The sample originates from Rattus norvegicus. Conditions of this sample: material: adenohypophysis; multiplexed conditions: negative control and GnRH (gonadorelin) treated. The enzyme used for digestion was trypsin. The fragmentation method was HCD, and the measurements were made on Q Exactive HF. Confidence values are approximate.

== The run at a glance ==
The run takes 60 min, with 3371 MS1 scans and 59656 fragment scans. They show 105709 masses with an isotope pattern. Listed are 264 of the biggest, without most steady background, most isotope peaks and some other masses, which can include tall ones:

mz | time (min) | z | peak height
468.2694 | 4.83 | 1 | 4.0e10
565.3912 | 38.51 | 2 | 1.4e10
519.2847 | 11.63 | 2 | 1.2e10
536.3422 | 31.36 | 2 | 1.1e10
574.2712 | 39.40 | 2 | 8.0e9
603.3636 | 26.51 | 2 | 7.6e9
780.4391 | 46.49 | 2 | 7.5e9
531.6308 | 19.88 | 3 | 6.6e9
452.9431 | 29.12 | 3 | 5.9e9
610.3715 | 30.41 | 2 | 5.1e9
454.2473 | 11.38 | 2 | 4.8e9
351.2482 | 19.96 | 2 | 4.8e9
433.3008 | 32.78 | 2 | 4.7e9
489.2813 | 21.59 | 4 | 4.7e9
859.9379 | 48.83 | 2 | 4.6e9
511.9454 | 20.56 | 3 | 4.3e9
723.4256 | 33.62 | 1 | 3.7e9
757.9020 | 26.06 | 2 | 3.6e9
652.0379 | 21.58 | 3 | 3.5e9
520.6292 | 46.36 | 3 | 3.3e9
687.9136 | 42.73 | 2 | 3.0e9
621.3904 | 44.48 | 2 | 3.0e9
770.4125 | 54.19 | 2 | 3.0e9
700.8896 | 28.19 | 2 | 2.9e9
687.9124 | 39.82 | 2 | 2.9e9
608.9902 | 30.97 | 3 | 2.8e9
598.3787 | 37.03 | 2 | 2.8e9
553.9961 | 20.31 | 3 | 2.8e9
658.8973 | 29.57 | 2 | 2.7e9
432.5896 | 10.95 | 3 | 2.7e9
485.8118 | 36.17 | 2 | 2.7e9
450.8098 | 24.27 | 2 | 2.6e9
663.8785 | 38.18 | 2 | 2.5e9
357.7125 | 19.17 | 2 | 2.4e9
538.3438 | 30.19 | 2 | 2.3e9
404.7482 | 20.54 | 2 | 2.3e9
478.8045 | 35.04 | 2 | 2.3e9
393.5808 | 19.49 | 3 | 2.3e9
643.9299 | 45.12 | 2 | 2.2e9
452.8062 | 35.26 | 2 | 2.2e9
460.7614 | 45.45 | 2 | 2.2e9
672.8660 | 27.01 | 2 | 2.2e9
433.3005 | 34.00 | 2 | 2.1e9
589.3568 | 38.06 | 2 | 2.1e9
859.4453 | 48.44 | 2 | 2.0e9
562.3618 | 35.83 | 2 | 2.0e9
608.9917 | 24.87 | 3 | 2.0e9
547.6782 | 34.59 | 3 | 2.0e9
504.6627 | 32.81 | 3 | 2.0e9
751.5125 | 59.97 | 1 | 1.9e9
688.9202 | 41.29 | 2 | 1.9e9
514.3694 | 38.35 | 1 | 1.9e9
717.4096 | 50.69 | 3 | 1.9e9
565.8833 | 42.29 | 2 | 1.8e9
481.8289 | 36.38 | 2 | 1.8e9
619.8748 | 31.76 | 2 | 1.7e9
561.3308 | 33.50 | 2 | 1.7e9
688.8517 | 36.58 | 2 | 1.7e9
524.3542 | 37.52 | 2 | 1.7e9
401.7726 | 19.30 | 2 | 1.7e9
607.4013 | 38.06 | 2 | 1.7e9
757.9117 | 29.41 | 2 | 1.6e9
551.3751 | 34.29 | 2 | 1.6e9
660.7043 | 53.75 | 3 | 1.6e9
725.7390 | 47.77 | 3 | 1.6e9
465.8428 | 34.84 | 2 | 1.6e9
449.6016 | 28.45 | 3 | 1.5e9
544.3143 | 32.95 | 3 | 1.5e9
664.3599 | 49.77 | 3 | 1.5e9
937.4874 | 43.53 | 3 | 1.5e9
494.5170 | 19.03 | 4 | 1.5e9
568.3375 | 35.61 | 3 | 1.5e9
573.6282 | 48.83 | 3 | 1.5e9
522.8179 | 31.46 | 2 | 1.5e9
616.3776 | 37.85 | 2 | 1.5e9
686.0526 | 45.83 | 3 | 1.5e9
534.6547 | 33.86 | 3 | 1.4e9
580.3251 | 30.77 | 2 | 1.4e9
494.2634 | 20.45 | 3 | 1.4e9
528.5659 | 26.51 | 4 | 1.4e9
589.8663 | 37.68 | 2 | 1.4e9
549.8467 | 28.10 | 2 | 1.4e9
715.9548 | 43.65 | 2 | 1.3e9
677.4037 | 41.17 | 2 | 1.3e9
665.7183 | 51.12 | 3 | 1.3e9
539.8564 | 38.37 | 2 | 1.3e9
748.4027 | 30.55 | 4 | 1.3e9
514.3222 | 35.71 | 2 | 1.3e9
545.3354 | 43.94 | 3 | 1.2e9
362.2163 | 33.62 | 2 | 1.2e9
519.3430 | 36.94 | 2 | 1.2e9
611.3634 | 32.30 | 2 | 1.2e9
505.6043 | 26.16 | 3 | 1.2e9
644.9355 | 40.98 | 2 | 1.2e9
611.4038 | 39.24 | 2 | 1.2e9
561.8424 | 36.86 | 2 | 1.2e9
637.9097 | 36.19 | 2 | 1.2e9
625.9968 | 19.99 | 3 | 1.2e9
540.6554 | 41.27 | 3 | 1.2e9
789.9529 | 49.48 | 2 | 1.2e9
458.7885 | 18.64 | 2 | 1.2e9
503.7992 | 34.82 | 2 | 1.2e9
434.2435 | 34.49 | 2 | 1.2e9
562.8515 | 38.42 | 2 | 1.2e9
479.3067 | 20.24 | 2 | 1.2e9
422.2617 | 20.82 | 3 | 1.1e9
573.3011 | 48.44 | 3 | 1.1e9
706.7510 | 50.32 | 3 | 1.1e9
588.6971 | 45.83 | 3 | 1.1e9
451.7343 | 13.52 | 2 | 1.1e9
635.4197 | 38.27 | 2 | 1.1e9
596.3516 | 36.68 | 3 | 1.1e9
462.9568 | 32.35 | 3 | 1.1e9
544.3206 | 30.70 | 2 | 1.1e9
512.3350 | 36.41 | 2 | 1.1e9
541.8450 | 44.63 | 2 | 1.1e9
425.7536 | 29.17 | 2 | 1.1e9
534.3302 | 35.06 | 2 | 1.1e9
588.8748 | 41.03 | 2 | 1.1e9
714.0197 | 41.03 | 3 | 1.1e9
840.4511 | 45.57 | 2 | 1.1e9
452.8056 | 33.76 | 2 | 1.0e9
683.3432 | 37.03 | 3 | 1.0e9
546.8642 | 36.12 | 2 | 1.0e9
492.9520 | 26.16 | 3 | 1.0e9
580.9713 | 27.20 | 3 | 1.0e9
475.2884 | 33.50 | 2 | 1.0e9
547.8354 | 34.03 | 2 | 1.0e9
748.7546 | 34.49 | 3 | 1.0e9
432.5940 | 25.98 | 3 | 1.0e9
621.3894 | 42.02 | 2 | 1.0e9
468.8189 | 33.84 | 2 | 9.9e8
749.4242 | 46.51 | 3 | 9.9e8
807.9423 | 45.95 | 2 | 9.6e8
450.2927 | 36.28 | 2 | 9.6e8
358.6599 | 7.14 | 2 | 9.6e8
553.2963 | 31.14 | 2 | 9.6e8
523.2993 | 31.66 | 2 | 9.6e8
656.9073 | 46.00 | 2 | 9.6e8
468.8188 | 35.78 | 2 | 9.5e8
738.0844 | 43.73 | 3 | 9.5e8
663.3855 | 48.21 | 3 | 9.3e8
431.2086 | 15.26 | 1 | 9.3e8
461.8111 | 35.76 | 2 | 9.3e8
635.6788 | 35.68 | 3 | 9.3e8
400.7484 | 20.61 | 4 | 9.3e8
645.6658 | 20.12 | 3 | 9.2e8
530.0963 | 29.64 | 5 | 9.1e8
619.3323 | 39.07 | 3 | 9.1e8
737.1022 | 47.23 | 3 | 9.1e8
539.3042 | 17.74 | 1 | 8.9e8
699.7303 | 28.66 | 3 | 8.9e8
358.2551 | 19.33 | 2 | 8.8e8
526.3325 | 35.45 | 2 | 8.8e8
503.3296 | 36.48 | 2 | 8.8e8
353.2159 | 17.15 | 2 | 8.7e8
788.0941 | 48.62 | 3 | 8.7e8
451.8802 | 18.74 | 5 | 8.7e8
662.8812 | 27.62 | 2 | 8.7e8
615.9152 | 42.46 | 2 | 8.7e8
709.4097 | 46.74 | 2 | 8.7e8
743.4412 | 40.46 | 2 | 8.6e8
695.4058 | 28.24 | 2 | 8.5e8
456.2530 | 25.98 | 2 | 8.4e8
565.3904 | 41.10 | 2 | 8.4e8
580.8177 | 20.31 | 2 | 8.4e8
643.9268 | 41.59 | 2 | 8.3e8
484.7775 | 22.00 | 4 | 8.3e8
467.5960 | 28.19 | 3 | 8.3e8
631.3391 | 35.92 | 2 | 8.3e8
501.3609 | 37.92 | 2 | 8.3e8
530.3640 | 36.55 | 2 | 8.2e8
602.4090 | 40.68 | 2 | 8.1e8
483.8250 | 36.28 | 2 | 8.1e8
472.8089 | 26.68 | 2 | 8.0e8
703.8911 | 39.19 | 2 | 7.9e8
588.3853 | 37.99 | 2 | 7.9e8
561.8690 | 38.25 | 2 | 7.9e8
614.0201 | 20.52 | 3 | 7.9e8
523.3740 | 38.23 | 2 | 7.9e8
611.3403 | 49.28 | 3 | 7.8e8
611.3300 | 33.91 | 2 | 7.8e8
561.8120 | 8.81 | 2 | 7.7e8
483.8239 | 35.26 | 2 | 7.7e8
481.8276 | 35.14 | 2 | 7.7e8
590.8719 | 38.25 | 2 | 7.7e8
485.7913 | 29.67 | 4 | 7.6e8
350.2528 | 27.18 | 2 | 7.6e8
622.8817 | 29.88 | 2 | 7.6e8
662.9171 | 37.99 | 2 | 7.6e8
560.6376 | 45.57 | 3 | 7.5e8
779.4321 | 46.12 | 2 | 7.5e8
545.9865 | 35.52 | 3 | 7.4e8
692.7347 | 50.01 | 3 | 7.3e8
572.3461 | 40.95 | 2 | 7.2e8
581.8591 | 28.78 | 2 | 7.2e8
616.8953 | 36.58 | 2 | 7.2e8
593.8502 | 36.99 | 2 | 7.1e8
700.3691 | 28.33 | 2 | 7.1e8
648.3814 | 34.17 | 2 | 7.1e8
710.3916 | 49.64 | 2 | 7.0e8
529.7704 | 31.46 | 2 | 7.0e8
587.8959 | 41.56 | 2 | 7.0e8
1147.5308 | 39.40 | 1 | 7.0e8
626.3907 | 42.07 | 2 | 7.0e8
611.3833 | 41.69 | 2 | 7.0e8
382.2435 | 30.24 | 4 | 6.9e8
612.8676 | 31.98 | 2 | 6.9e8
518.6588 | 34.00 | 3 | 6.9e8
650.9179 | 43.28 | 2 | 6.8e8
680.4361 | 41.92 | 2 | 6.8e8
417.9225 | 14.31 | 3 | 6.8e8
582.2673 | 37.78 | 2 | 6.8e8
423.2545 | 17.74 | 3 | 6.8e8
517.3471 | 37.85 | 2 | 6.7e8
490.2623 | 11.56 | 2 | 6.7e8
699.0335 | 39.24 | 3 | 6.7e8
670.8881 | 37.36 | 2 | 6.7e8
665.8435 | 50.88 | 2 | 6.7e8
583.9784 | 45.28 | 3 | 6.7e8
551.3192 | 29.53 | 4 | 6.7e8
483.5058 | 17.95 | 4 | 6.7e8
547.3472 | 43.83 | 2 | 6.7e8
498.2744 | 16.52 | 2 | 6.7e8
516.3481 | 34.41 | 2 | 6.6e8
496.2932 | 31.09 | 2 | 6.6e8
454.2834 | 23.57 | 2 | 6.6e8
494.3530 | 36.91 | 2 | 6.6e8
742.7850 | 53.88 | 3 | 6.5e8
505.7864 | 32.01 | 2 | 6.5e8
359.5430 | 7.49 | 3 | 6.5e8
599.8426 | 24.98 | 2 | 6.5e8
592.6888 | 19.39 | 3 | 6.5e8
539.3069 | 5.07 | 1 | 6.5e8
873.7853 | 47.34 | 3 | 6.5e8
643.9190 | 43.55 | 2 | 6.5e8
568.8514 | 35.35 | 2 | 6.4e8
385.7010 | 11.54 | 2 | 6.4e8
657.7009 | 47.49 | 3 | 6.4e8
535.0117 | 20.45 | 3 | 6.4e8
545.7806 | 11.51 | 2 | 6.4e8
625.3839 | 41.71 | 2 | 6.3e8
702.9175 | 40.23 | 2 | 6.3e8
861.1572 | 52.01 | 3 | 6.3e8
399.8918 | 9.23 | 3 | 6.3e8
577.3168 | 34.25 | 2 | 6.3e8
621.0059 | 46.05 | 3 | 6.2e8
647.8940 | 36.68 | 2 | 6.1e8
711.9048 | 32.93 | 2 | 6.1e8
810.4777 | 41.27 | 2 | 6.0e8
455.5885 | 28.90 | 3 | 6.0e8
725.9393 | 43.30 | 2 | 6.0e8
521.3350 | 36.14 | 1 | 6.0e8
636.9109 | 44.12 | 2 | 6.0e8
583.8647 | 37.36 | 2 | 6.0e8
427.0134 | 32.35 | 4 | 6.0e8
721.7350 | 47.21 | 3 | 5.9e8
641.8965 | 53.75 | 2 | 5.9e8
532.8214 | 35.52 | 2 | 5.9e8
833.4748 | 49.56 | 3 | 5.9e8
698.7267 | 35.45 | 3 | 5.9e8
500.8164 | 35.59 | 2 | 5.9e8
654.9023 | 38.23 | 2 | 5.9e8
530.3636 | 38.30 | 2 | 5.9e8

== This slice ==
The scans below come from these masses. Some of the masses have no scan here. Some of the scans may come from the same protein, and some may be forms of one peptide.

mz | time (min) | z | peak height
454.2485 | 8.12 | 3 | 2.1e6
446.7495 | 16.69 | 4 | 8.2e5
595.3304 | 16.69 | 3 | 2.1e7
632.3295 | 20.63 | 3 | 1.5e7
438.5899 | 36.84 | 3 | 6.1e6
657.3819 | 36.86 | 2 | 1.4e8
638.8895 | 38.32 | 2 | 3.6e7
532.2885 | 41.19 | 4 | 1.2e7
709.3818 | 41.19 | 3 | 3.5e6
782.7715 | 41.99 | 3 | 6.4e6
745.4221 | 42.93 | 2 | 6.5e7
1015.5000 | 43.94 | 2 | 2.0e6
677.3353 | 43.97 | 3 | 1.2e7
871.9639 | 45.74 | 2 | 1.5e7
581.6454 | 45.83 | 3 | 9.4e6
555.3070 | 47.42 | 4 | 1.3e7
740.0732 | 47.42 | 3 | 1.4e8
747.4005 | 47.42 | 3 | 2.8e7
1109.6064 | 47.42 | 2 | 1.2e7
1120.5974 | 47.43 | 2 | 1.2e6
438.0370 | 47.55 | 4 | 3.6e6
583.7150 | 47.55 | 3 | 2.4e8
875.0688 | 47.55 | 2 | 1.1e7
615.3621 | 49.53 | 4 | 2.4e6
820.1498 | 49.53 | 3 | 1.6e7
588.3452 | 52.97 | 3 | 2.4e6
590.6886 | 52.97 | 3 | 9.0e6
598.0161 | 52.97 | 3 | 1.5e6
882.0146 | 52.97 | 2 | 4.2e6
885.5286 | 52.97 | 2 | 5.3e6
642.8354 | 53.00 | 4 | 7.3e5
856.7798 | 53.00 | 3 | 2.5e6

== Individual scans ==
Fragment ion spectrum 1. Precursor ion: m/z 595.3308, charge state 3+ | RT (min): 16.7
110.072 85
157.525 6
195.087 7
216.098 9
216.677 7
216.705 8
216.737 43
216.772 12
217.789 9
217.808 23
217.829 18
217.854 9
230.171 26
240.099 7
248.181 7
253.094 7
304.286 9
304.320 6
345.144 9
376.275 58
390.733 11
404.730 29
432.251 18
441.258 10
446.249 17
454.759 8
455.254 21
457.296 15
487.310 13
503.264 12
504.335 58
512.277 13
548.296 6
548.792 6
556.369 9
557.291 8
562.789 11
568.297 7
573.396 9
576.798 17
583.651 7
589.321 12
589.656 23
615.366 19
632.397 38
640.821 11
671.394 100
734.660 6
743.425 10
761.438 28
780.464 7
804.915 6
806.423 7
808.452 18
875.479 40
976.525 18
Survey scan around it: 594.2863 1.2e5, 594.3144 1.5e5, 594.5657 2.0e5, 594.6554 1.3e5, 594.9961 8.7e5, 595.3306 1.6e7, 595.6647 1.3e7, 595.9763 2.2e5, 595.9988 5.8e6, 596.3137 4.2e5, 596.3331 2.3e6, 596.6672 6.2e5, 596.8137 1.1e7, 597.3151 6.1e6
Peptide: (+229.16)-NIVDHTNEQQK(+229.16), 0.99
Peak assignments:
- b4, 671.394
- immonium H, 110.072
- y1, 376.275
- y2, 504.335
- y5, 875.479
- y3, 632.397
- b5++, 404.730
- y4, 761.438
- tag ion, 230.171
- precursor-NH3+++, 589.656
- b6++, 455.254
- y3-NH3, 615.366
- y6, 976.525
- b5, 808.452
- b8++, 576.798
- b6-H2O++, 446.249
- b2, 457.296
- y2-NH3, 487.310
- b7++, 512.277
- b7-H2O++, 503.264
- precursor-H2O+++, 589.321
- b9++, 640.821
- y4-H2O, 743.425
- b3, 556.369
- internal TN, 216.098
- internal TNE, 345.144
- y7++, 557.291
- internal DH, 253.094
- y7-NH3++, 548.792
- y7-H2O++, 548.296

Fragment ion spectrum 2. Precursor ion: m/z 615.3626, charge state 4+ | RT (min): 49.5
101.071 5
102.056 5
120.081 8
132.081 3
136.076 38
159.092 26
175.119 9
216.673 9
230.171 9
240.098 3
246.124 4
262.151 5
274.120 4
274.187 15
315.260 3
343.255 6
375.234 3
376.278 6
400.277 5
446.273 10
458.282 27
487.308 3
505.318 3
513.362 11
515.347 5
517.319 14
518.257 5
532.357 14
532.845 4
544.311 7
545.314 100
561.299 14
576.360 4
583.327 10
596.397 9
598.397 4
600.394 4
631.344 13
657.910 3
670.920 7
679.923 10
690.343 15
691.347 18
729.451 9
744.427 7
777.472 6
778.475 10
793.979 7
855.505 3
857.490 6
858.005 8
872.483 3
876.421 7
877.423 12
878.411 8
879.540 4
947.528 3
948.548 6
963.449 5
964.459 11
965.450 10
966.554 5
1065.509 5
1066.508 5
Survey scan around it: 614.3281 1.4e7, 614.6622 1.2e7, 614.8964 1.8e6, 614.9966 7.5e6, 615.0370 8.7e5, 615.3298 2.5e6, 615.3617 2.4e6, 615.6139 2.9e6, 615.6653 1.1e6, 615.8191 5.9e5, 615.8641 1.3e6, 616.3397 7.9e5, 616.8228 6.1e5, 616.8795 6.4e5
Peptide: (+229.16)-VVLPTRPAPPTVEQILEDVR, 0.90
Peak assignments:
- y2, 274.187
- y5, 631.344
- b11++, 679.923
- b12++, 729.451
- y1, 175.119
- tag ion, 230.171
- b14++, 858.005
- b11-H2O++, 670.920
- b13++, 793.979
- y6, 744.427
- immonium E, 102.056
- y4, 518.257
- immonium Q, 101.071
- y7, 872.483
Likely also present: (+229.16)-GLLTYTSWEDALSR, charge 3, m/z 614.33; its peaks: y2 262.151, y3 375.234, b2 400.277, y4 446.273, b3 513.362, y5 561.299, y6 690.343, b5 777.472, y7 876.421, y8 963.449

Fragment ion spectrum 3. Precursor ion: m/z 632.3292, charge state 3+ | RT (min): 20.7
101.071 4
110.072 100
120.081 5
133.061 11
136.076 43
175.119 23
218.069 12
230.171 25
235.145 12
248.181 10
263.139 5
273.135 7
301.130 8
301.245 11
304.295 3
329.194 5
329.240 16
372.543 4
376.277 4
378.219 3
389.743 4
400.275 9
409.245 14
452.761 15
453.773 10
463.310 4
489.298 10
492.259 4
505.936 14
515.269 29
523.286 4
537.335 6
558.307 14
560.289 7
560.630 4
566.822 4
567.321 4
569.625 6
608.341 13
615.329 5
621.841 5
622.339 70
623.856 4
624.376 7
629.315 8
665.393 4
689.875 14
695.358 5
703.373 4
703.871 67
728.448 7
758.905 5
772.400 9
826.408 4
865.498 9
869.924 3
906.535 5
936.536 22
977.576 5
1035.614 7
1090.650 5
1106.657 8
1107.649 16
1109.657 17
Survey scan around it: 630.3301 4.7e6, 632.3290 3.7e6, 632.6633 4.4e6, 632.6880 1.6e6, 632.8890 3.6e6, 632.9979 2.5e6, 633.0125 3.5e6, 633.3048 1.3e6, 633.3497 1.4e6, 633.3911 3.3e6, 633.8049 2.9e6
Peptide: (+229.16)-DK(+229.16)DSPNQYHYVA, 0.90
Peak assignments:
- immonium H, 110.072
- b7++, 622.339
- b8++, 703.871
- immonium Y, 136.076
- tag ion, 230.171
- b4++, 452.761
- b3++, 409.245
- b6++, 558.307
- internal YV-CO, 235.145
- b9++, 772.400
- internal YH, 301.130
- internal YH-CO, 273.135
- internal YV, 263.139
- b8-NH3++, 695.358
- immonium Q, 101.071
Likely also present: (+229.16)-VAHQLQALR, charge 2, m/z 632.89; its peaks: y1 175.119, b2 400.275, b3 537.335, b4 665.393, y7 865.498, b6 906.535, y8 936.536, b7 977.576

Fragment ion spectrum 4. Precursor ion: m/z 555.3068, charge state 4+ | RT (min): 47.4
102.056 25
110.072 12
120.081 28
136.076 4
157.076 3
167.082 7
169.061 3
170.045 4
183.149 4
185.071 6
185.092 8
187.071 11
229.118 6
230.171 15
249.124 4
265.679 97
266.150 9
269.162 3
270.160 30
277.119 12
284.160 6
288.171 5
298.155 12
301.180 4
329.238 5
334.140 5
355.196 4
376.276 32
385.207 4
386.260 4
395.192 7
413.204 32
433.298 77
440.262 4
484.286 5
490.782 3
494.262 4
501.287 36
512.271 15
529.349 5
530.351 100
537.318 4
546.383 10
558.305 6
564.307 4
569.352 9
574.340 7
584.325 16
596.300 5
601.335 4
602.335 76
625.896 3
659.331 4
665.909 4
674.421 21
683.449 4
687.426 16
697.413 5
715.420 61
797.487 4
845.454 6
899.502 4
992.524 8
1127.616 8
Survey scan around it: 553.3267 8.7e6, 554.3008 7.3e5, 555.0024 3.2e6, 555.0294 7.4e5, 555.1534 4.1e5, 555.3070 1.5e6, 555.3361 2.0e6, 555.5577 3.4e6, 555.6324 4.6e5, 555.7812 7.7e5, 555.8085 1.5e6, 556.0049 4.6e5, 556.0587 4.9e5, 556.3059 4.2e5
Peptide: (+229.16)-VGDTIPSVEVFEGEPGK(+229.16), 0.99
Peak assignments:
- y3, 530.351
- y3++, 265.679
- y2, 433.298
- b4, 602.335
- b5, 715.420
- b3, 501.287
- y1, 376.276
- internal PSVE, 413.204
- immonium F, 120.081
- immonium E, 102.056
- b4-H2O, 584.325
- a5, 687.426
- tag ion, 230.171
- internal PSVEV, 512.271
- internal FE, 277.119
- internal EG, 187.071
- internal PSV-H2O, 266.150
- b9, 1127.616
- internal PS, 185.092
- y7, 992.524
- a4, 574.340
- internal PS-H2O, 167.082
- internal PSV, 284.160
- y6, 845.454
- internal VE, 229.118
- internal FEG, 334.140
- b1, 329.238
- b5-H2O, 697.413
- internal FE-CO, 249.124
- b2, 386.260
- b7, 899.502
- internal EG-H2O, 169.061

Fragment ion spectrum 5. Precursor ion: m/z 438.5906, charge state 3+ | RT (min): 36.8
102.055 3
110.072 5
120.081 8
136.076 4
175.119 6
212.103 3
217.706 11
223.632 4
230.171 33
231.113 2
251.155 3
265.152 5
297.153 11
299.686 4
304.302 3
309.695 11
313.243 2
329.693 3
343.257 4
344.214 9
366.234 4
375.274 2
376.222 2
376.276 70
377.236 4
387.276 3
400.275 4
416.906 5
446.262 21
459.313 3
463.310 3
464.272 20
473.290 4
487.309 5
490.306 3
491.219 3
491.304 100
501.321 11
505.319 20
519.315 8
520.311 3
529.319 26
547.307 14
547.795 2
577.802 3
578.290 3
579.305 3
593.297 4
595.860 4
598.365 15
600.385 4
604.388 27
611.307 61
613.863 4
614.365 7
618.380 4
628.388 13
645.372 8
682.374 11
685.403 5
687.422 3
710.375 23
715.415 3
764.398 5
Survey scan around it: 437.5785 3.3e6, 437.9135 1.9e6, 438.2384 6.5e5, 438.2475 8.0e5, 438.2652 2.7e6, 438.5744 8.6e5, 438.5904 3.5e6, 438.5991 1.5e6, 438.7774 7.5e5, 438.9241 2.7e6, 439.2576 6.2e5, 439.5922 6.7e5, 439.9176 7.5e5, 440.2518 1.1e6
Peptide: (+229.16)-FSM(+15.99)VIDK(+229.16), 0.99
Peak assignments:
- y2, 491.304
- y1, 376.276
- b3, 611.307
- tag ion, 230.171
- y3, 604.388
- b4, 710.375
- b2-H2O, 446.262
- b2, 464.272
- b3-CH4SO, 547.307
- immonium F, 120.081
- b1, 377.236
- b3-H2O, 593.297
- y2-H2O, 473.290

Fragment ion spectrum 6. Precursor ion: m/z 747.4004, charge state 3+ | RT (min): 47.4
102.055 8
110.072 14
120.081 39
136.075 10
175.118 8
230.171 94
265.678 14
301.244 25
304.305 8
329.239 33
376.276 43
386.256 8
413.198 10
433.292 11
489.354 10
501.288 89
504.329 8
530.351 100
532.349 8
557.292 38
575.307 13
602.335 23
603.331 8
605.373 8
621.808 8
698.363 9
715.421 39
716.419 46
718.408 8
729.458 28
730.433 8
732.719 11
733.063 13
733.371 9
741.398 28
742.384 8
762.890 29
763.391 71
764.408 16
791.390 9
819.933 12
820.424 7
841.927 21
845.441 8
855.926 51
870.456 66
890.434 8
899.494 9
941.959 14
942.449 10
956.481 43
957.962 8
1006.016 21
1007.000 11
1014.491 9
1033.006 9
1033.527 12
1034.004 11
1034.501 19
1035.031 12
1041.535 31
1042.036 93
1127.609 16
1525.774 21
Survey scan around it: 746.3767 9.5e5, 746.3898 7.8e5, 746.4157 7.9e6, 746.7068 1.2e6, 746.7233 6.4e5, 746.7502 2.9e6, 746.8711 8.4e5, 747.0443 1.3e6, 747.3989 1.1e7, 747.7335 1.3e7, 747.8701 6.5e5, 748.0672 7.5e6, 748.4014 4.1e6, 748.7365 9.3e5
Peptide: no confident match

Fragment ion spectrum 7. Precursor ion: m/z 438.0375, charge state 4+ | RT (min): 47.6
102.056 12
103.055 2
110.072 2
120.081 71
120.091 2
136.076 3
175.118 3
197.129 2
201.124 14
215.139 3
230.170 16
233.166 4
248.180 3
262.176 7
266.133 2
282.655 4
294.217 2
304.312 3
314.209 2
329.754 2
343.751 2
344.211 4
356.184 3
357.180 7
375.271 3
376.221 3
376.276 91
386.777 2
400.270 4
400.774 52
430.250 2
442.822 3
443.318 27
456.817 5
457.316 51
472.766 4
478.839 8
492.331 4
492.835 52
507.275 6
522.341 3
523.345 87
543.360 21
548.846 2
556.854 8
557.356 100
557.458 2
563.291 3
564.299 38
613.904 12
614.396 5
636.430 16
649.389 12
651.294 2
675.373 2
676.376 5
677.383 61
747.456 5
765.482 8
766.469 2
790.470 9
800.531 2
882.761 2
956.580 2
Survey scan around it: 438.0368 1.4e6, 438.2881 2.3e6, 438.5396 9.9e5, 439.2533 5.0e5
Peptide: (+229.16)-K(+229.16)VNLAELFK(+229.16), 0.99
Peak assignments:
- b6++, 557.356
- y1, 376.276
- y2, 523.345
- immonium F, 120.081
- b3++, 400.774
- b5++, 492.835
- b4++, 457.316
- y3, 636.430
- tag ion, 230.170
- b7++, 613.904
- immonium E, 102.056
- y2++, 262.176
- y4-H2O, 747.456
- b2++, 343.751
- b1++, 294.217
- b6-NH3++, 548.846

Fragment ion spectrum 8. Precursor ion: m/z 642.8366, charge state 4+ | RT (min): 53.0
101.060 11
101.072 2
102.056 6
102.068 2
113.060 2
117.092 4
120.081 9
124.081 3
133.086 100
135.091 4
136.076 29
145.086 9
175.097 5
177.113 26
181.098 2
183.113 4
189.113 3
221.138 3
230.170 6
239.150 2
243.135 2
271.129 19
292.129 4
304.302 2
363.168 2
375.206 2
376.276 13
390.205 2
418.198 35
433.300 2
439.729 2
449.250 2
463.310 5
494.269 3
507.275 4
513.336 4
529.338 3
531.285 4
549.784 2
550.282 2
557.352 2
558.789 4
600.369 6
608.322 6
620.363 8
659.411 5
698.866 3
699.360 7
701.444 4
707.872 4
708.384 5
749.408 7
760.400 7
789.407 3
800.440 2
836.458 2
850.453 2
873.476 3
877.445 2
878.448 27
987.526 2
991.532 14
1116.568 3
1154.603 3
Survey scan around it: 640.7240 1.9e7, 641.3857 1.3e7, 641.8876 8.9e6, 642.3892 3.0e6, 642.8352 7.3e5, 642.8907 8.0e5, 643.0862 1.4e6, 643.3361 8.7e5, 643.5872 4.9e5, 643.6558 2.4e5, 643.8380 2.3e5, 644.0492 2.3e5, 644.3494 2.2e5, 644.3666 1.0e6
Peptide: (+229.16)-YNLEELYQAVENLC(+57.02)SHK(+229.16), 0.99
Peak assignments:
- immonium Y, 136.076
- b5, 878.448
- b6, 991.532
- y1, 376.276
- b3, 620.363
- y4, 760.400
- b4, 749.408
- y10-NH3++, 699.360
- y8++, 608.322
- immonium E, 102.056
- y3, 600.369
- tag ion, 230.170
- y2, 513.336
- y7++, 558.789
- b2, 507.275
- y10++, 707.872
- y11++, 789.407
- y6++, 494.269
- y7, 1116.568
- b7, 1154.603
- y10-H2O++, 698.866
- y5, 873.476
- a5, 850.453
- y6, 987.526
- y7-NH3++, 550.282
- immonium Q, 101.072
- y7-H2O++, 549.784
- internal YQA, 363.168

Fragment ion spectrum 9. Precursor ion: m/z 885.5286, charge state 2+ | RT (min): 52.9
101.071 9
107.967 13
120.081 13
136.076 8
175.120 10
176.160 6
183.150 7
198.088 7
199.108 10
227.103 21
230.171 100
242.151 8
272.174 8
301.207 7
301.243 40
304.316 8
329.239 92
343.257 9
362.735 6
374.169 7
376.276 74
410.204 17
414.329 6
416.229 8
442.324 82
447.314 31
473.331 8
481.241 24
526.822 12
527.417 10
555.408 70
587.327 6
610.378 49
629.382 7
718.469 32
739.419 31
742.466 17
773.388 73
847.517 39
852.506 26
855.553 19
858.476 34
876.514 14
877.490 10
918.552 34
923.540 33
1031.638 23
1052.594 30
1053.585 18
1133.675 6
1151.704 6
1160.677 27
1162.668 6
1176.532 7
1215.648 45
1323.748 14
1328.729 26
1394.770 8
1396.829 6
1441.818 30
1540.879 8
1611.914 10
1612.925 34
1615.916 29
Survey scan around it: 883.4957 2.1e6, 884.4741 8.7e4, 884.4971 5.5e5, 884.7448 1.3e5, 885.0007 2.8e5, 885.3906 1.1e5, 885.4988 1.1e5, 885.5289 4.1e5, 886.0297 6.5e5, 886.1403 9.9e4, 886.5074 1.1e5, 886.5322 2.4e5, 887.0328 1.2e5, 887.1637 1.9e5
Peptide: (+229.16)-VLLYEALEYAK(+229.16), 0.99
Peak assignments:
- tag ion, 230.171
- b1, 329.239
- b2, 442.324
- y1, 376.276
- b3, 555.408
- y3, 610.378
- y8, 1215.648
- a1, 301.243
- b5, 847.517
- b6, 918.552
- y6, 923.540
- b4, 718.469
- y2, 447.314
- y4, 739.419
- y7, 1052.594
- y10, 1441.818
- b8, 1160.677
- y5, 852.506
- y9, 1328.729
- b7, 1031.638
- precursor-H2O++, 876.514
- b9, 1323.748
- a3, 527.417
- b10, 1394.770
- immonium Y, 136.076
- a2, 414.329

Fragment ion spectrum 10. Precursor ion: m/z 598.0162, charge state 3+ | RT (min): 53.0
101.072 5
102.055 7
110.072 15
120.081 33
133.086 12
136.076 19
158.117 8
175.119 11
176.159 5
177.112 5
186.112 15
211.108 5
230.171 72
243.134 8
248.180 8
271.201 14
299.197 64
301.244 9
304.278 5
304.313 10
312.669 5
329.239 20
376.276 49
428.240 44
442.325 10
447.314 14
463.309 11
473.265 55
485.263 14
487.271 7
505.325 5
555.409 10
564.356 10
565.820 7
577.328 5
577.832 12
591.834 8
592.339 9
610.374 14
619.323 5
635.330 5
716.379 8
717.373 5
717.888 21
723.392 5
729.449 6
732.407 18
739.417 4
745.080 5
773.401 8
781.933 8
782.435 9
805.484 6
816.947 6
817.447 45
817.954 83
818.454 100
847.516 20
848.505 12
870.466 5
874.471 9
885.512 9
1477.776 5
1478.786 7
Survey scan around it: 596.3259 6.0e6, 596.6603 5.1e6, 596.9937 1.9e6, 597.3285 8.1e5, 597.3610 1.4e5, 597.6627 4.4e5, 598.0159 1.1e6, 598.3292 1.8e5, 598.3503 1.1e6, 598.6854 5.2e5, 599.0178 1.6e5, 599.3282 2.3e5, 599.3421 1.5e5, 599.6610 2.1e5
Compared with scan 9, the neutral mass is about 21.98 Da heavier. The peaks in common include that scan's b1, b2, b3, b5, y1, y2 and y3.
Peptide: (+229.16)-VLLYEALEYAK(+229.16) with a sodium ion in place of a proton (+21.982 Da) (unlocalised), 0.90
Peak assignments:
- tag ion, 230.171
- y6++, 473.265
- y1, 376.276
- b1, 329.239
- b5, 847.516
- immonium Y, 136.076
- y10++, 732.407
- y3, 610.374
- y2, 447.314
- b2, 442.325
- b3, 555.409
- a1, 301.244
- precursor-NH3+++, 592.339
- immonium E, 102.055
- y10-H2O++, 723.392
- y8++, 619.323

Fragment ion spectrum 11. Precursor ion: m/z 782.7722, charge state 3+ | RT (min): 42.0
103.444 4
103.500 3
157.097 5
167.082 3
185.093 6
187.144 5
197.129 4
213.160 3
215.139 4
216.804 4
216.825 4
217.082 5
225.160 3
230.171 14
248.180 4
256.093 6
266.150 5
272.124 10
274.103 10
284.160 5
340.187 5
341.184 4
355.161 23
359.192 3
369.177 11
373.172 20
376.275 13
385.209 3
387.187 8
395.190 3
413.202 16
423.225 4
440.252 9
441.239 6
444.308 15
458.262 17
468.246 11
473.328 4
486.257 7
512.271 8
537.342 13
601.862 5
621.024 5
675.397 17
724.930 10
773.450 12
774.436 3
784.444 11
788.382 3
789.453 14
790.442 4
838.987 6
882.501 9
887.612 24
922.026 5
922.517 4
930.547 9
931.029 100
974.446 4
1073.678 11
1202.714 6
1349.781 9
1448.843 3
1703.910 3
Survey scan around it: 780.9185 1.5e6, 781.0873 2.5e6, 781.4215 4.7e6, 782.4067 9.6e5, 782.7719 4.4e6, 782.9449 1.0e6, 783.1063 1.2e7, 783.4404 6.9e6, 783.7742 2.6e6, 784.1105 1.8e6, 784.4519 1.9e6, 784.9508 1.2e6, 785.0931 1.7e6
Peptide: VGDTIPSVEVFEGEPGK(+229.16)K(+229.16), 0.99
Peak assignments:
- y13++, 931.029
- y4, 887.612
- b4-H2O, 355.161
- b4, 373.172
- y8++, 675.397
- a5, 458.262
- internal PSVE, 413.202
- y4++, 444.308
- tag ion, 230.171
- y10++, 789.453
- y6++, 537.342
- y1, 376.275
- b5-H2O, 468.246
- y6, 1073.678
- y9++, 724.930
- b3, 272.124
- internal GDT, 274.103
- y12++, 882.501
- y8, 1349.781
- internal GDTI, 387.187
- internal PSVEV, 512.271
- b5, 486.257
- internal PS, 185.093
- y7, 1202.714
- y11++, 838.987
- internal GDT-H2O, 256.093
- internal TI-CO, 187.144
- y7++, 601.862
- b2, 157.097
- y13-H2O++, 922.026
- internal DT, 217.082
- internal PSV-H2O, 266.150
- internal PSV, 284.160
- internal TI, 215.139
- y13-NH3++, 922.517
- internal TI-H2O, 197.129
- y9, 1448.843
- internal PS-H2O, 167.082

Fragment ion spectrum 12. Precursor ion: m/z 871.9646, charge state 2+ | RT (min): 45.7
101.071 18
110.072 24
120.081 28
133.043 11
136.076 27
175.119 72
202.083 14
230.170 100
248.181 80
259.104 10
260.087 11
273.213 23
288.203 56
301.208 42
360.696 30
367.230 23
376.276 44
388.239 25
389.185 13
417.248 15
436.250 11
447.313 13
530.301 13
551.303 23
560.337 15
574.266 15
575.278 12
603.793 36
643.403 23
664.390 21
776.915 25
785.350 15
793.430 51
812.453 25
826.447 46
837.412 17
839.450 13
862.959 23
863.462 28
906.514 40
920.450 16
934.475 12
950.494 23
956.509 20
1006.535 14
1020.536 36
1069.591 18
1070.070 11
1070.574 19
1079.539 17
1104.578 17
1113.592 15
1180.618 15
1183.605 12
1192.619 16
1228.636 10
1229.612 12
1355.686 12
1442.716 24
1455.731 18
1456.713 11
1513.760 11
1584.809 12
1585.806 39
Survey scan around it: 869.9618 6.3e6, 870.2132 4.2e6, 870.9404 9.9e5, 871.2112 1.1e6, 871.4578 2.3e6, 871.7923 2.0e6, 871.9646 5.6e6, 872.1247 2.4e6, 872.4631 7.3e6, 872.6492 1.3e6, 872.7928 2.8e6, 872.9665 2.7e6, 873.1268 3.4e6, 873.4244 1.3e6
Peptide: (+229.16)-ASYLEIYQEEIR, 0.99
Peak assignments:
- tag ion, 230.170
- y1, 175.119
- y2, 288.203
- b5, 793.430
- b1, 301.208
- b6, 906.514
- precursor-H2O++ M+1, 863.462
- immonium Y, 136.076
- b2, 388.239
- y11, 1442.716
- y7, 950.494
- a1, 273.213
- precursor-H2O++, 862.959
- b3, 551.303
- b4, 664.390
- b10, 1455.731
- immonium Q, 101.071
- y6, 837.412
- y8, 1079.539
- y9, 1192.619
- b8-NH3, 1180.618
- y3, 417.248
- y10, 1355.686

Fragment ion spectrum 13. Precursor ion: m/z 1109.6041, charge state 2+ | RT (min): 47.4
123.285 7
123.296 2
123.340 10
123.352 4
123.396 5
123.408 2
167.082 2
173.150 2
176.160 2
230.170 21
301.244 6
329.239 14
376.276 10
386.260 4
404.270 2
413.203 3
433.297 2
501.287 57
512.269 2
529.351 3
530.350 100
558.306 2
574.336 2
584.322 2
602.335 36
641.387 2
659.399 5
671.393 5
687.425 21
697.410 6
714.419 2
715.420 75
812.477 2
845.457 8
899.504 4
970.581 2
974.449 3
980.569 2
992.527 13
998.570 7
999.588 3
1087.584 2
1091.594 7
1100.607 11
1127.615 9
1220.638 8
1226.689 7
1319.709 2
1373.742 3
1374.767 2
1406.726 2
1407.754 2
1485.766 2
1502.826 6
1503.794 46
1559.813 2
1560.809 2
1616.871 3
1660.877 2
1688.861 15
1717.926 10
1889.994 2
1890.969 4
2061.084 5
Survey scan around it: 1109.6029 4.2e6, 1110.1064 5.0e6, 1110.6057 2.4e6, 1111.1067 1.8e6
Same neutral mass as scan 4, at another charge and at about the same time. The peaks in common include that scan's b5, b7, b9, y1, y2, y3, y6 and y7.
Peptide: (+229.16)-VGDTIPSVEVFEGEPGK(+229.16), 0.99
Peak assignments:
- y3, 530.350
- b5, 715.420
- b3, 501.287
- y12, 1503.794
- b4, 602.335
- tag ion, 230.170
- a5, 687.425
- b14, 1688.861
- b1, 329.239
- y7, 992.527
- precursor-H2O++, 1100.607
- y1, 376.276
- y14, 1717.926
- b9, 1127.615
- y9, 1220.638
- y6, 845.457
- y8, 1091.594
- b8, 998.570
- b10, 1226.689
- b5-H2O, 697.410
- a1, 301.244
- y4, 659.399
- b7, 899.504
- b2, 386.260
- b11, 1373.742
- internal PSVE, 413.203
- y13, 1616.871
- b6, 812.477
- y2, 433.297
- b4-H2O, 584.322
- y12-H2O, 1485.766
- a8, 970.581
- b13 M+1, 1560.809
- a4, 574.336
- y10, 1319.709
- internal PSVEV, 512.269
- b8-H2O, 980.569
- y11, 1406.726
- b13, 1559.813
- y4-H2O, 641.387

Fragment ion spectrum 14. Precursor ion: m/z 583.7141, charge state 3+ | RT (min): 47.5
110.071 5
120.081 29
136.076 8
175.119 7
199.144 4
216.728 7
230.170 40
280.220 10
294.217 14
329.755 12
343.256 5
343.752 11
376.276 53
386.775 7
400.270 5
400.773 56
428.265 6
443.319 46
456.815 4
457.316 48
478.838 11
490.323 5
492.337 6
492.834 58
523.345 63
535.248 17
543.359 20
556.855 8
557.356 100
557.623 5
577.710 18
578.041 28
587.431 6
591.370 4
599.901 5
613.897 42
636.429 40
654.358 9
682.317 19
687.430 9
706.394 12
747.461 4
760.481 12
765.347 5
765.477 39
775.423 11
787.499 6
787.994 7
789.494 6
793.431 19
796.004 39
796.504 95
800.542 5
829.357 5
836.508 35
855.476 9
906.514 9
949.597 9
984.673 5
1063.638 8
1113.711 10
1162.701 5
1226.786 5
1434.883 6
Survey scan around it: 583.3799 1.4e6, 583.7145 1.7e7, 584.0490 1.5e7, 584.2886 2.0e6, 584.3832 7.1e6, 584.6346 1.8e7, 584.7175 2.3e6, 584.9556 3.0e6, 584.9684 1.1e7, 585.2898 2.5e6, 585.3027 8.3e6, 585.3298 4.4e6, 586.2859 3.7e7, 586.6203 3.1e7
The same neutral mass as scan 7, in a different charge state and at about the same time. Shared peaks include that scan's b3++, b4++, b5++, b6++, b7++, y1, y2 and y3.
Peptide: (+229.16)-K(+229.16)VNLAELFK(+229.16), 0.99
Peak assignments:
- b6++, 557.356
- y2, 523.345
- b5++, 492.834
- b3++, 400.773
- y1, 376.276
- b4++, 457.316
- b7++, 613.897
- tag ion, 230.170
- y3, 636.429
- y4, 765.477
- y5, 836.508
- immonium F, 120.081
- precursor-NH3+++, 578.041
- precursor-H2O+++, 577.710
- b1++, 294.217
- b2++, 343.752
- b6, 1113.711
- y6, 949.597
- b8++, 687.430
- y7, 1063.638
- b1, 587.431
- b3, 800.542
- b7, 1226.786
- y8, 1162.701
- y4-H2O, 747.461

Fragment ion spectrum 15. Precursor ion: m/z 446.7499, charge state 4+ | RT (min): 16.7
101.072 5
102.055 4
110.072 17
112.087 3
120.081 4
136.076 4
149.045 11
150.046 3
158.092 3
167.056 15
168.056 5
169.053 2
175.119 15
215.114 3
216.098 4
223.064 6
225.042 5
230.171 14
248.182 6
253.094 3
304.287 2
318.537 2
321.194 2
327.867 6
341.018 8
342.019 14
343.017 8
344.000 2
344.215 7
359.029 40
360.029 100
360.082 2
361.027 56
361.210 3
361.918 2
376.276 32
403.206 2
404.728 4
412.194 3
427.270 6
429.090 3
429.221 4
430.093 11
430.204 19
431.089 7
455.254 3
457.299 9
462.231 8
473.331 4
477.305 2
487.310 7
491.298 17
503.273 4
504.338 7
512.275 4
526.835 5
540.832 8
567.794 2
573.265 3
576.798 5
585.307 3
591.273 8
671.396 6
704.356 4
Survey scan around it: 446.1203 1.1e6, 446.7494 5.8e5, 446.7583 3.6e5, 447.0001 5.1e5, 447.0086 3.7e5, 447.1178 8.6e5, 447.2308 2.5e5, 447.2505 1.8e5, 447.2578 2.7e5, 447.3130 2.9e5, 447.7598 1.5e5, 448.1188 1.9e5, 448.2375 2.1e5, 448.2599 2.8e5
Same neutral mass as scan 1, in a different charge state and at about the same time. Shared peaks include that scan's b2, b4, b5++, b6++, b7++, b8++, y1 and y2.
Peptide: (+229.16)-NIVDHTNEQQK(+229.16), 0.99
Peak assignments:
- y1, 376.276
- immonium H, 110.072
- tag ion, 230.171
- b2, 457.299
- y2, 504.338
- y2-NH3, 487.310
- b1, 344.215
- b4, 671.396
- immonium Q, 101.072
- b8++, 576.798
- b7++, 512.275
- immonium E, 102.055
- b7-H2O++, 503.273
- b5++, 404.728
- b6++, 455.254
- b8-H2O++, 567.794

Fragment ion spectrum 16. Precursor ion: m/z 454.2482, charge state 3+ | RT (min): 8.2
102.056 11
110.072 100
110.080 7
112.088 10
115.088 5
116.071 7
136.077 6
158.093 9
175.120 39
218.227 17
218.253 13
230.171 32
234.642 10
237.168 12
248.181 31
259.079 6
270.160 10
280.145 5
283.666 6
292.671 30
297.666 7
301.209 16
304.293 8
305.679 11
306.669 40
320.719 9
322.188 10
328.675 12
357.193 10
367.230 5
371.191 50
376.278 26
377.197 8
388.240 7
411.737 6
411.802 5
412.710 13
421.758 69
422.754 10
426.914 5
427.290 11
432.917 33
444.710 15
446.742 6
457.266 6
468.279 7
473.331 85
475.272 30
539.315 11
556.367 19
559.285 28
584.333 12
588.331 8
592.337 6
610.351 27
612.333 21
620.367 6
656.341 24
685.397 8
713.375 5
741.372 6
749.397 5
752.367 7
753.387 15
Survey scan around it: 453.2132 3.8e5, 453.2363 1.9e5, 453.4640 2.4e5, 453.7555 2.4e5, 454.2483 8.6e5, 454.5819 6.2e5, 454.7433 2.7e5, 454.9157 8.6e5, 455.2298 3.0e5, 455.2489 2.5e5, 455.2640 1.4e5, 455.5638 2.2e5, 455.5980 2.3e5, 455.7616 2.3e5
Peptide: (+229.16)-GTSHEM(+15.99)PK(+229.16), 0.99
Peak assignments:
- immonium H, 110.072
- y2, 473.331
- b5++, 371.191
- b4++, 306.669
- precursor-CH4SO+++, 432.917
- tag ion, 230.171
- b3, 475.272
- y1, 376.278
- b4, 612.333
- y3-CH4SO, 556.367
- b6++, 444.710
- y2++, 237.168
- a4, 584.333
- immonium E, 102.056
- b2, 388.240
- b4-H2O++, 297.666
- b3-H2O, 457.266
- y3, 620.367
- b5, 741.372
- y4, 749.397
- a5, 713.375

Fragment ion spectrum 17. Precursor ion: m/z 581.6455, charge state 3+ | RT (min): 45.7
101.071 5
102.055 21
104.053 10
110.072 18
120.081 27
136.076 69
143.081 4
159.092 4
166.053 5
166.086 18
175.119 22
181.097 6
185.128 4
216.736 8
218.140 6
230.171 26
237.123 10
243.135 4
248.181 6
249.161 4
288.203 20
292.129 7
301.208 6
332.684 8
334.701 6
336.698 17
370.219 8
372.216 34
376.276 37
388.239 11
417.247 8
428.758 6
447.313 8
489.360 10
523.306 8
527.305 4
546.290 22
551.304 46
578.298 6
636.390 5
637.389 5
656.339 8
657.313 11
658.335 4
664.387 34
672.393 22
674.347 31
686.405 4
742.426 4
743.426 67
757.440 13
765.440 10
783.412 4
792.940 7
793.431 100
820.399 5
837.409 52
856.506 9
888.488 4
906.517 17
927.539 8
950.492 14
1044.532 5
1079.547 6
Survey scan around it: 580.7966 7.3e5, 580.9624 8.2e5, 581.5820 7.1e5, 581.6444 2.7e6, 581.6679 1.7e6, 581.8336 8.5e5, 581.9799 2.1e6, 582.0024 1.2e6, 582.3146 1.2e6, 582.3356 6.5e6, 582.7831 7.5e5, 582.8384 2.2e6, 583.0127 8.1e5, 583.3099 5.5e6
Same neutral mass as scan 12, in a different charge state and at about the same time. Shared peaks include scan 12's b5, b6, y1, y2, y3, y6, y7 and y8.
Peptide: (+229.16)-ASYLEIYQEEIR, 0.99
Peak assignments:
- b5, 793.431
- immonium Y, 136.076
- y6, 837.409
- b3, 551.304
- b4, 664.387
- y5, 674.347
- tag ion, 230.171
- y4, 546.290
- y1, 175.119
- immonium E, 102.055
- y2, 288.203
- b6, 906.517
- y7, 950.492
- y5-NH3, 657.313
- b2, 388.239
- a5, 765.440
- y3, 417.247
- y5-H2O, 656.339
- a3, 523.306
- internal YQ, 292.129
- y8, 1079.547
- b1, 301.208
- immonium Q, 101.071
- a4, 636.390
- internal LE, 243.135

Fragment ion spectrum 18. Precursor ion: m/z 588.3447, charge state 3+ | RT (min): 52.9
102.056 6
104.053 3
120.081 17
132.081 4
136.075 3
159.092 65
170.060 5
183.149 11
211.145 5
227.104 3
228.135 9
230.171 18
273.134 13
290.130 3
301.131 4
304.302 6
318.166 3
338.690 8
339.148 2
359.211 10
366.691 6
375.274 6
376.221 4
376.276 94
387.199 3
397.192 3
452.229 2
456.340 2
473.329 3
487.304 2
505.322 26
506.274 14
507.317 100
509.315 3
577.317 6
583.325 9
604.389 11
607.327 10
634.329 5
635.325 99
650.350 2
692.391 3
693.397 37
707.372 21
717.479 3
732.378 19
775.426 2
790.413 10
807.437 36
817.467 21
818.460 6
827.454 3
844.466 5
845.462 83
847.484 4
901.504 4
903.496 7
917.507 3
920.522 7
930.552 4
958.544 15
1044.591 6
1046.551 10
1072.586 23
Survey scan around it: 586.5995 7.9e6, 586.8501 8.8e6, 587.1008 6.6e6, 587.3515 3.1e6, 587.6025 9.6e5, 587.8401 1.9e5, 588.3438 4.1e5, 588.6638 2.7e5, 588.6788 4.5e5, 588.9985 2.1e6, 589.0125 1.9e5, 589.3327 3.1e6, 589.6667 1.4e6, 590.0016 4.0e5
Peptide: (+229.16)-SFWGPLELVEK(+229.16), 0.99
Peak assignments:
- y1, 376.276
- immonium W, 159.092
- y2, 505.322
- b4, 707.372
- tag ion, 230.171
- immonium F, 120.081
- y3, 604.389
- b7, 1046.551
- immonium E, 102.056
- b6, 917.507
- y2-H2O, 487.304
- b3, 650.350
Likely also present: (+229.16)-EFEPLLNWMK(+229.16), charge 3, m/z 589.00; its peaks: y2 507.317, b3 635.325, y3 693.397, b4 732.378, y4 807.437, b5 845.462, y5 920.522, b6 958.544, b7 1072.586

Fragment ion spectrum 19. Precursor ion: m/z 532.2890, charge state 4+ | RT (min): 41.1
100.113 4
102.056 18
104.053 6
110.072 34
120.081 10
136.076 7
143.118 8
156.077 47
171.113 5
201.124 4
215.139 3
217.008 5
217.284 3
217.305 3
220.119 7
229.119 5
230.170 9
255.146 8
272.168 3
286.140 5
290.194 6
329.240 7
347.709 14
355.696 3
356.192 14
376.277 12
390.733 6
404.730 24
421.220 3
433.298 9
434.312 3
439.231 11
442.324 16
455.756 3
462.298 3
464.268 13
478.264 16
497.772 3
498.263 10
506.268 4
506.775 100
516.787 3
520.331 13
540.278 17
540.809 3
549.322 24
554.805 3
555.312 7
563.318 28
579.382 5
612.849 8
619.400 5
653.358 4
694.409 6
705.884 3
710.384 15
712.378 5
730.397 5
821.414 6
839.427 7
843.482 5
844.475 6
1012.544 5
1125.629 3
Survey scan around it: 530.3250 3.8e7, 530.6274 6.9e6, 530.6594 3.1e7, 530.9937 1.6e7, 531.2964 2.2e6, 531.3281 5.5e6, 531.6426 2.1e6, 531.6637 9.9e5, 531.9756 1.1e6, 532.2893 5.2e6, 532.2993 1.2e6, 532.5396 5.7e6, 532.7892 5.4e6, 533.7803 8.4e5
Peptide: (+229.16)-VIHNSM(+15.99)C(+57.02)IAEIDLIPR, 0.90
Peak assignments:
- immonium H, 110.072
- immonium E, 102.056
- b2, 442.324
- tag ion, 230.170
- y2-NH3, 255.146
- b1, 329.240
- b5++, 390.733
- b3++, 290.194
- immonium M, 104.053
- b3, 579.382
Likely also present: (+229.16)-DQGLSIMVSGK(+229.16), charge 3, m/z 531.64; its peaks: y1 376.277, y2 433.298, y3 520.331, y4 619.400, b5 730.397, b6 843.482

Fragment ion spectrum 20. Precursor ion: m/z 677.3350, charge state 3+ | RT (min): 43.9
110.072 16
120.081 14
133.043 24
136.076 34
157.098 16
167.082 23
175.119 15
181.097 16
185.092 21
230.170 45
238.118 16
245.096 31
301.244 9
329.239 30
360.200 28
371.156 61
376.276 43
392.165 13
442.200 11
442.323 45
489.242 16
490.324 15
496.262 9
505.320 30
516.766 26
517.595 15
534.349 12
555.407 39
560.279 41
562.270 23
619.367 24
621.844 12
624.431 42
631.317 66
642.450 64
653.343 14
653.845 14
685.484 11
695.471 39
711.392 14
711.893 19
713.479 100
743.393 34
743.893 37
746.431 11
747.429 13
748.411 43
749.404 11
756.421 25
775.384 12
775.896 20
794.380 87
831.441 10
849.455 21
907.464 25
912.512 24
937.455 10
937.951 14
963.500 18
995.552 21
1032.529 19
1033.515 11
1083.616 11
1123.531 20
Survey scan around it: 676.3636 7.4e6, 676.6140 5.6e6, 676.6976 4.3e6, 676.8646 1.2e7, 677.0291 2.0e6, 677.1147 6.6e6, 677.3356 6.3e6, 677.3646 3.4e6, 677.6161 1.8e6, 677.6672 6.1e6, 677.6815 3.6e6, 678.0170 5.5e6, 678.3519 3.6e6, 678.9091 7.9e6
Peptide: (+229.16)-FLEETNC(+57.02)LYAAEGQR, 0.99
Peak assignments:
- y7, 794.380
- y6, 631.317
- tag ion, 230.170
- b4, 748.411
- y5, 560.279
- immonium Y, 136.076
- y3, 360.200
- y8, 907.464
- immonium C(cam), 133.043
- b3, 619.367
- b5, 849.455
- b7, 1123.531
- b6, 963.500
- y4, 489.242
- y1, 175.119
- b2, 490.324
- immonium F, 120.081
- b5-H2O, 831.441

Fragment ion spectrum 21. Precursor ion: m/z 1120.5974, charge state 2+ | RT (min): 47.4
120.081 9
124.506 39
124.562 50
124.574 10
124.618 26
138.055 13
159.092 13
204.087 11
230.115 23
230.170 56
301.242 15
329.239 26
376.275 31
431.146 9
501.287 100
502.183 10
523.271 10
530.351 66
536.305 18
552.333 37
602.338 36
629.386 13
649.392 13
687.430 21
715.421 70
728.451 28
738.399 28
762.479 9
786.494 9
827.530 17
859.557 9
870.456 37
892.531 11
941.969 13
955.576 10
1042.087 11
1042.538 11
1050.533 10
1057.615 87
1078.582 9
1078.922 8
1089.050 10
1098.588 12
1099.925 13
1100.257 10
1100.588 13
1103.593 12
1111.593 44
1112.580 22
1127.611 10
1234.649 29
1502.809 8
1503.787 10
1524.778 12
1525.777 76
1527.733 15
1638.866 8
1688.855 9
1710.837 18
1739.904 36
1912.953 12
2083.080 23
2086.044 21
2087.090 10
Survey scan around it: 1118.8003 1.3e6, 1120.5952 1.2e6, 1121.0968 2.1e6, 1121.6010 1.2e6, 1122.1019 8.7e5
Compared with scan 4, this peptide measures about 21.98 Da heavier. The peaks in common include scan 4's b1, b3, b4, b5, b9, y1 and y3.
Peptide: (+229.16)-VGDTIPSVEVFEGEPGK(+229.16), carrying a sodium ion in place of a proton (+21.982 Da) at an undetermined site, 0.90
Peak assignments:
- b3, 501.287
- y12, 1525.777
- b5, 715.421
- y3, 530.351
- tag ion, 230.170
- precursor-H2O++, 1111.593
- y14++, 870.456
- b4, 602.338
- y14, 1739.904
- y1, 376.275
- y5, 738.399
- b1, 329.239
- a5, 687.430
- b14, 1710.837
- a1, 301.242
- b9, 1127.611
- immonium F, 120.081
- b12, 1502.809
- y13, 1638.866

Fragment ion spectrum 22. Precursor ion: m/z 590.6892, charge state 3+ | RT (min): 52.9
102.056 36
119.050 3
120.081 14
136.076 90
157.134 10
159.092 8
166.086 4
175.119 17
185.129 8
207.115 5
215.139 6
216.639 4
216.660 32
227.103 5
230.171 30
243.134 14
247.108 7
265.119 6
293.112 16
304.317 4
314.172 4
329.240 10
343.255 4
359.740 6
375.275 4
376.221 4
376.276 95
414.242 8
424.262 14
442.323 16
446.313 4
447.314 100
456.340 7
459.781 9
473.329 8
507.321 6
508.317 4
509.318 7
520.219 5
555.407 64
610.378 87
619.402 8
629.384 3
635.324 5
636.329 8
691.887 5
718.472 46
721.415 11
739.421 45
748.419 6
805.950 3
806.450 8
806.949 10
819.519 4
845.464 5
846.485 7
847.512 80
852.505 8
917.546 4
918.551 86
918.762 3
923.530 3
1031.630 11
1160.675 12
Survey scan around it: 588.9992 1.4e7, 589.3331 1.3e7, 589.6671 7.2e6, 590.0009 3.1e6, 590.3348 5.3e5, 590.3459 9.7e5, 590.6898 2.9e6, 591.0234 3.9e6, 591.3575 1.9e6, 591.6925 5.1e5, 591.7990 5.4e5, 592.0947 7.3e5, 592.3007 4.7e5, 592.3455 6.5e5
The same neutral mass as scan 9, in a different charge state and at about the same time. Shared peaks include that scan's b6, b7, b8, y1, y2, y3, y4 and y5.
Peptide: (+229.16)-VLLYEALEYAK(+229.16), 0.99
Peak assignments:
- y2, 447.314
- y1, 376.276
- immonium Y, 136.076
- y3, 610.378
- b6, 918.551
- b5, 847.512
- b3, 555.407
- b4, 718.472
- y4, 739.421
- immonium E, 102.056
- tag ion, 230.171
- b2, 442.323
- internal YE, 293.112
- internal LE, 243.134
- b8, 1160.675
- b7, 1031.630
- y10++, 721.415
- b1, 329.240
- internal AL-CO, 157.134
- internal AL, 185.129
- y5, 852.505
- internal YE-CO, 265.119
- internal LE-CO, 215.139
- a5, 819.519
- internal EAL, 314.172

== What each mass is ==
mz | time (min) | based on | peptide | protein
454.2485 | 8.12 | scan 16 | (+229.16)-GTSHEM(+15.99)PK(+229.16) | Kif3b
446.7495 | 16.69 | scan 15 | (+229.16)-NIVDHTNEQQK(+229.16) | Kif3b
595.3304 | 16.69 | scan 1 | (+229.16)-NIVDHTNEQQK(+229.16) | Kif3b
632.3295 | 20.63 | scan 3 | (+229.16)-DK(+229.16)DSPNQYHYVA | Cul4a
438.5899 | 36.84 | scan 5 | (+229.16)-FSM(+15.99)VIDK(+229.16) | Prdx5
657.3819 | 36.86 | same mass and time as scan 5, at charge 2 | (+229.16)-FSM(+15.99)VIDK(+229.16) | Prdx5
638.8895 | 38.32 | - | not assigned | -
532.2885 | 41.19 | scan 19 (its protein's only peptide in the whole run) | (+229.16)-VIHNSM(+15.99)C(+57.02)IAEIDLIPR | Tgfbr1 (rests on one peptide)
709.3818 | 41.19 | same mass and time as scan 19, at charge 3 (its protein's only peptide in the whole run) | (+229.16)-VIHNSM(+15.99)C(+57.02)IAEIDLIPR | Tgfbr1 (rests on one peptide)
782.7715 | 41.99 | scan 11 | VGDTIPSVEVFEGEPGK(+229.16)K(+229.16) | Prdx5
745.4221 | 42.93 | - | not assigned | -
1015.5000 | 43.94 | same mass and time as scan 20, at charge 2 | (+229.16)-FLEETNC(+57.02)LYAAEGQR | Cul4a
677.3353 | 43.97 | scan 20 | (+229.16)-FLEETNC(+57.02)LYAAEGQR | Cul4a
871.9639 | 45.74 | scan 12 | (+229.16)-ASYLEIYQEEIR | Kif3b
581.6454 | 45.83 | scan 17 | (+229.16)-ASYLEIYQEEIR | Kif3b
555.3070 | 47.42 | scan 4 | (+229.16)-VGDTIPSVEVFEGEPGK(+229.16) | Prdx5
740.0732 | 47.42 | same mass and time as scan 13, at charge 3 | (+229.16)-VGDTIPSVEVFEGEPGK(+229.16) | Prdx5
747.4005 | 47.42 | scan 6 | not assigned | -
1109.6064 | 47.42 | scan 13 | (+229.16)-VGDTIPSVEVFEGEPGK(+229.16) | Prdx5
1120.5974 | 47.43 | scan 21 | (+229.16)-VGDTIPSVEVFEGEPGK(+229.16) + a sodium ion in place of a proton (+21.982 Da) (site open) | Prdx5
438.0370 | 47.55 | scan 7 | (+229.16)-K(+229.16)VNLAELFK(+229.16) | Prdx5
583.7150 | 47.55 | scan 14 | (+229.16)-K(+229.16)VNLAELFK(+229.16) | Prdx5
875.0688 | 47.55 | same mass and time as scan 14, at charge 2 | (+229.16)-K(+229.16)VNLAELFK(+229.16) | Prdx5
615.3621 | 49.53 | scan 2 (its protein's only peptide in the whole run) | (+229.16)-VVLPTRPAPPTVEQILEDVR | UPF0449 protein C19orf25 homolog (Q6AY72) (rests on one peptide)
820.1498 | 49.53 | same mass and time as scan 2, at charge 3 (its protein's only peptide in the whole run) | (+229.16)-VVLPTRPAPPTVEQILEDVR | UPF0449 protein C19orf25 homolog (Q6AY72) (rests on one peptide)
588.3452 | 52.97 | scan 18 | (+229.16)-SFWGPLELVEK(+229.16) | Rufy3
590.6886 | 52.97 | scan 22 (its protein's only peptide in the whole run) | (+229.16)-VLLYEALEYAK(+229.16) | Rmdn1 (rests on one peptide)
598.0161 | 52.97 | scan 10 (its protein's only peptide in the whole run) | (+229.16)-VLLYEALEYAK(+229.16) + a sodium ion in place of a proton (+21.982 Da) (site open) | Rmdn1 (rests on one peptide)
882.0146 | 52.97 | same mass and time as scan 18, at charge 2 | (+229.16)-SFWGPLELVEK(+229.16) | Rufy3
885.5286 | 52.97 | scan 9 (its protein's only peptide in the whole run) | (+229.16)-VLLYEALEYAK(+229.16) | Rmdn1 (rests on one peptide)
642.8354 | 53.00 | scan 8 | (+229.16)-YNLEELYQAVENLC(+57.02)SHK(+229.16) | Cul4a
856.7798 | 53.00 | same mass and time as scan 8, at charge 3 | (+229.16)-YNLEELYQAVENLC(+57.02)SHK(+229.16) | Cul4a

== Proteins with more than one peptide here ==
- Scans 1, 12, 15, 16 and 17: 3 peptides of Kinesin-like protein (Kif3b, A0ABK0LAF7). These scans cover residues 48-55, 142-153 and 480-490 of its 747 residues.
- Scans 3, 8 and 20: 3 peptides of Cullin-4A (Cul4a, B2RYJ3). These scans cover residues 81-97, 235-249 and 748-759 of its 759 residues.
- Scans 4, 5, 7, 11, 13, 14 and 21: 4 peptides of Peroxiredoxin-5, mitochondrial (Prdx5, Q9R063). These scans cover residues 57-82 and 180-186 of its 213 residues.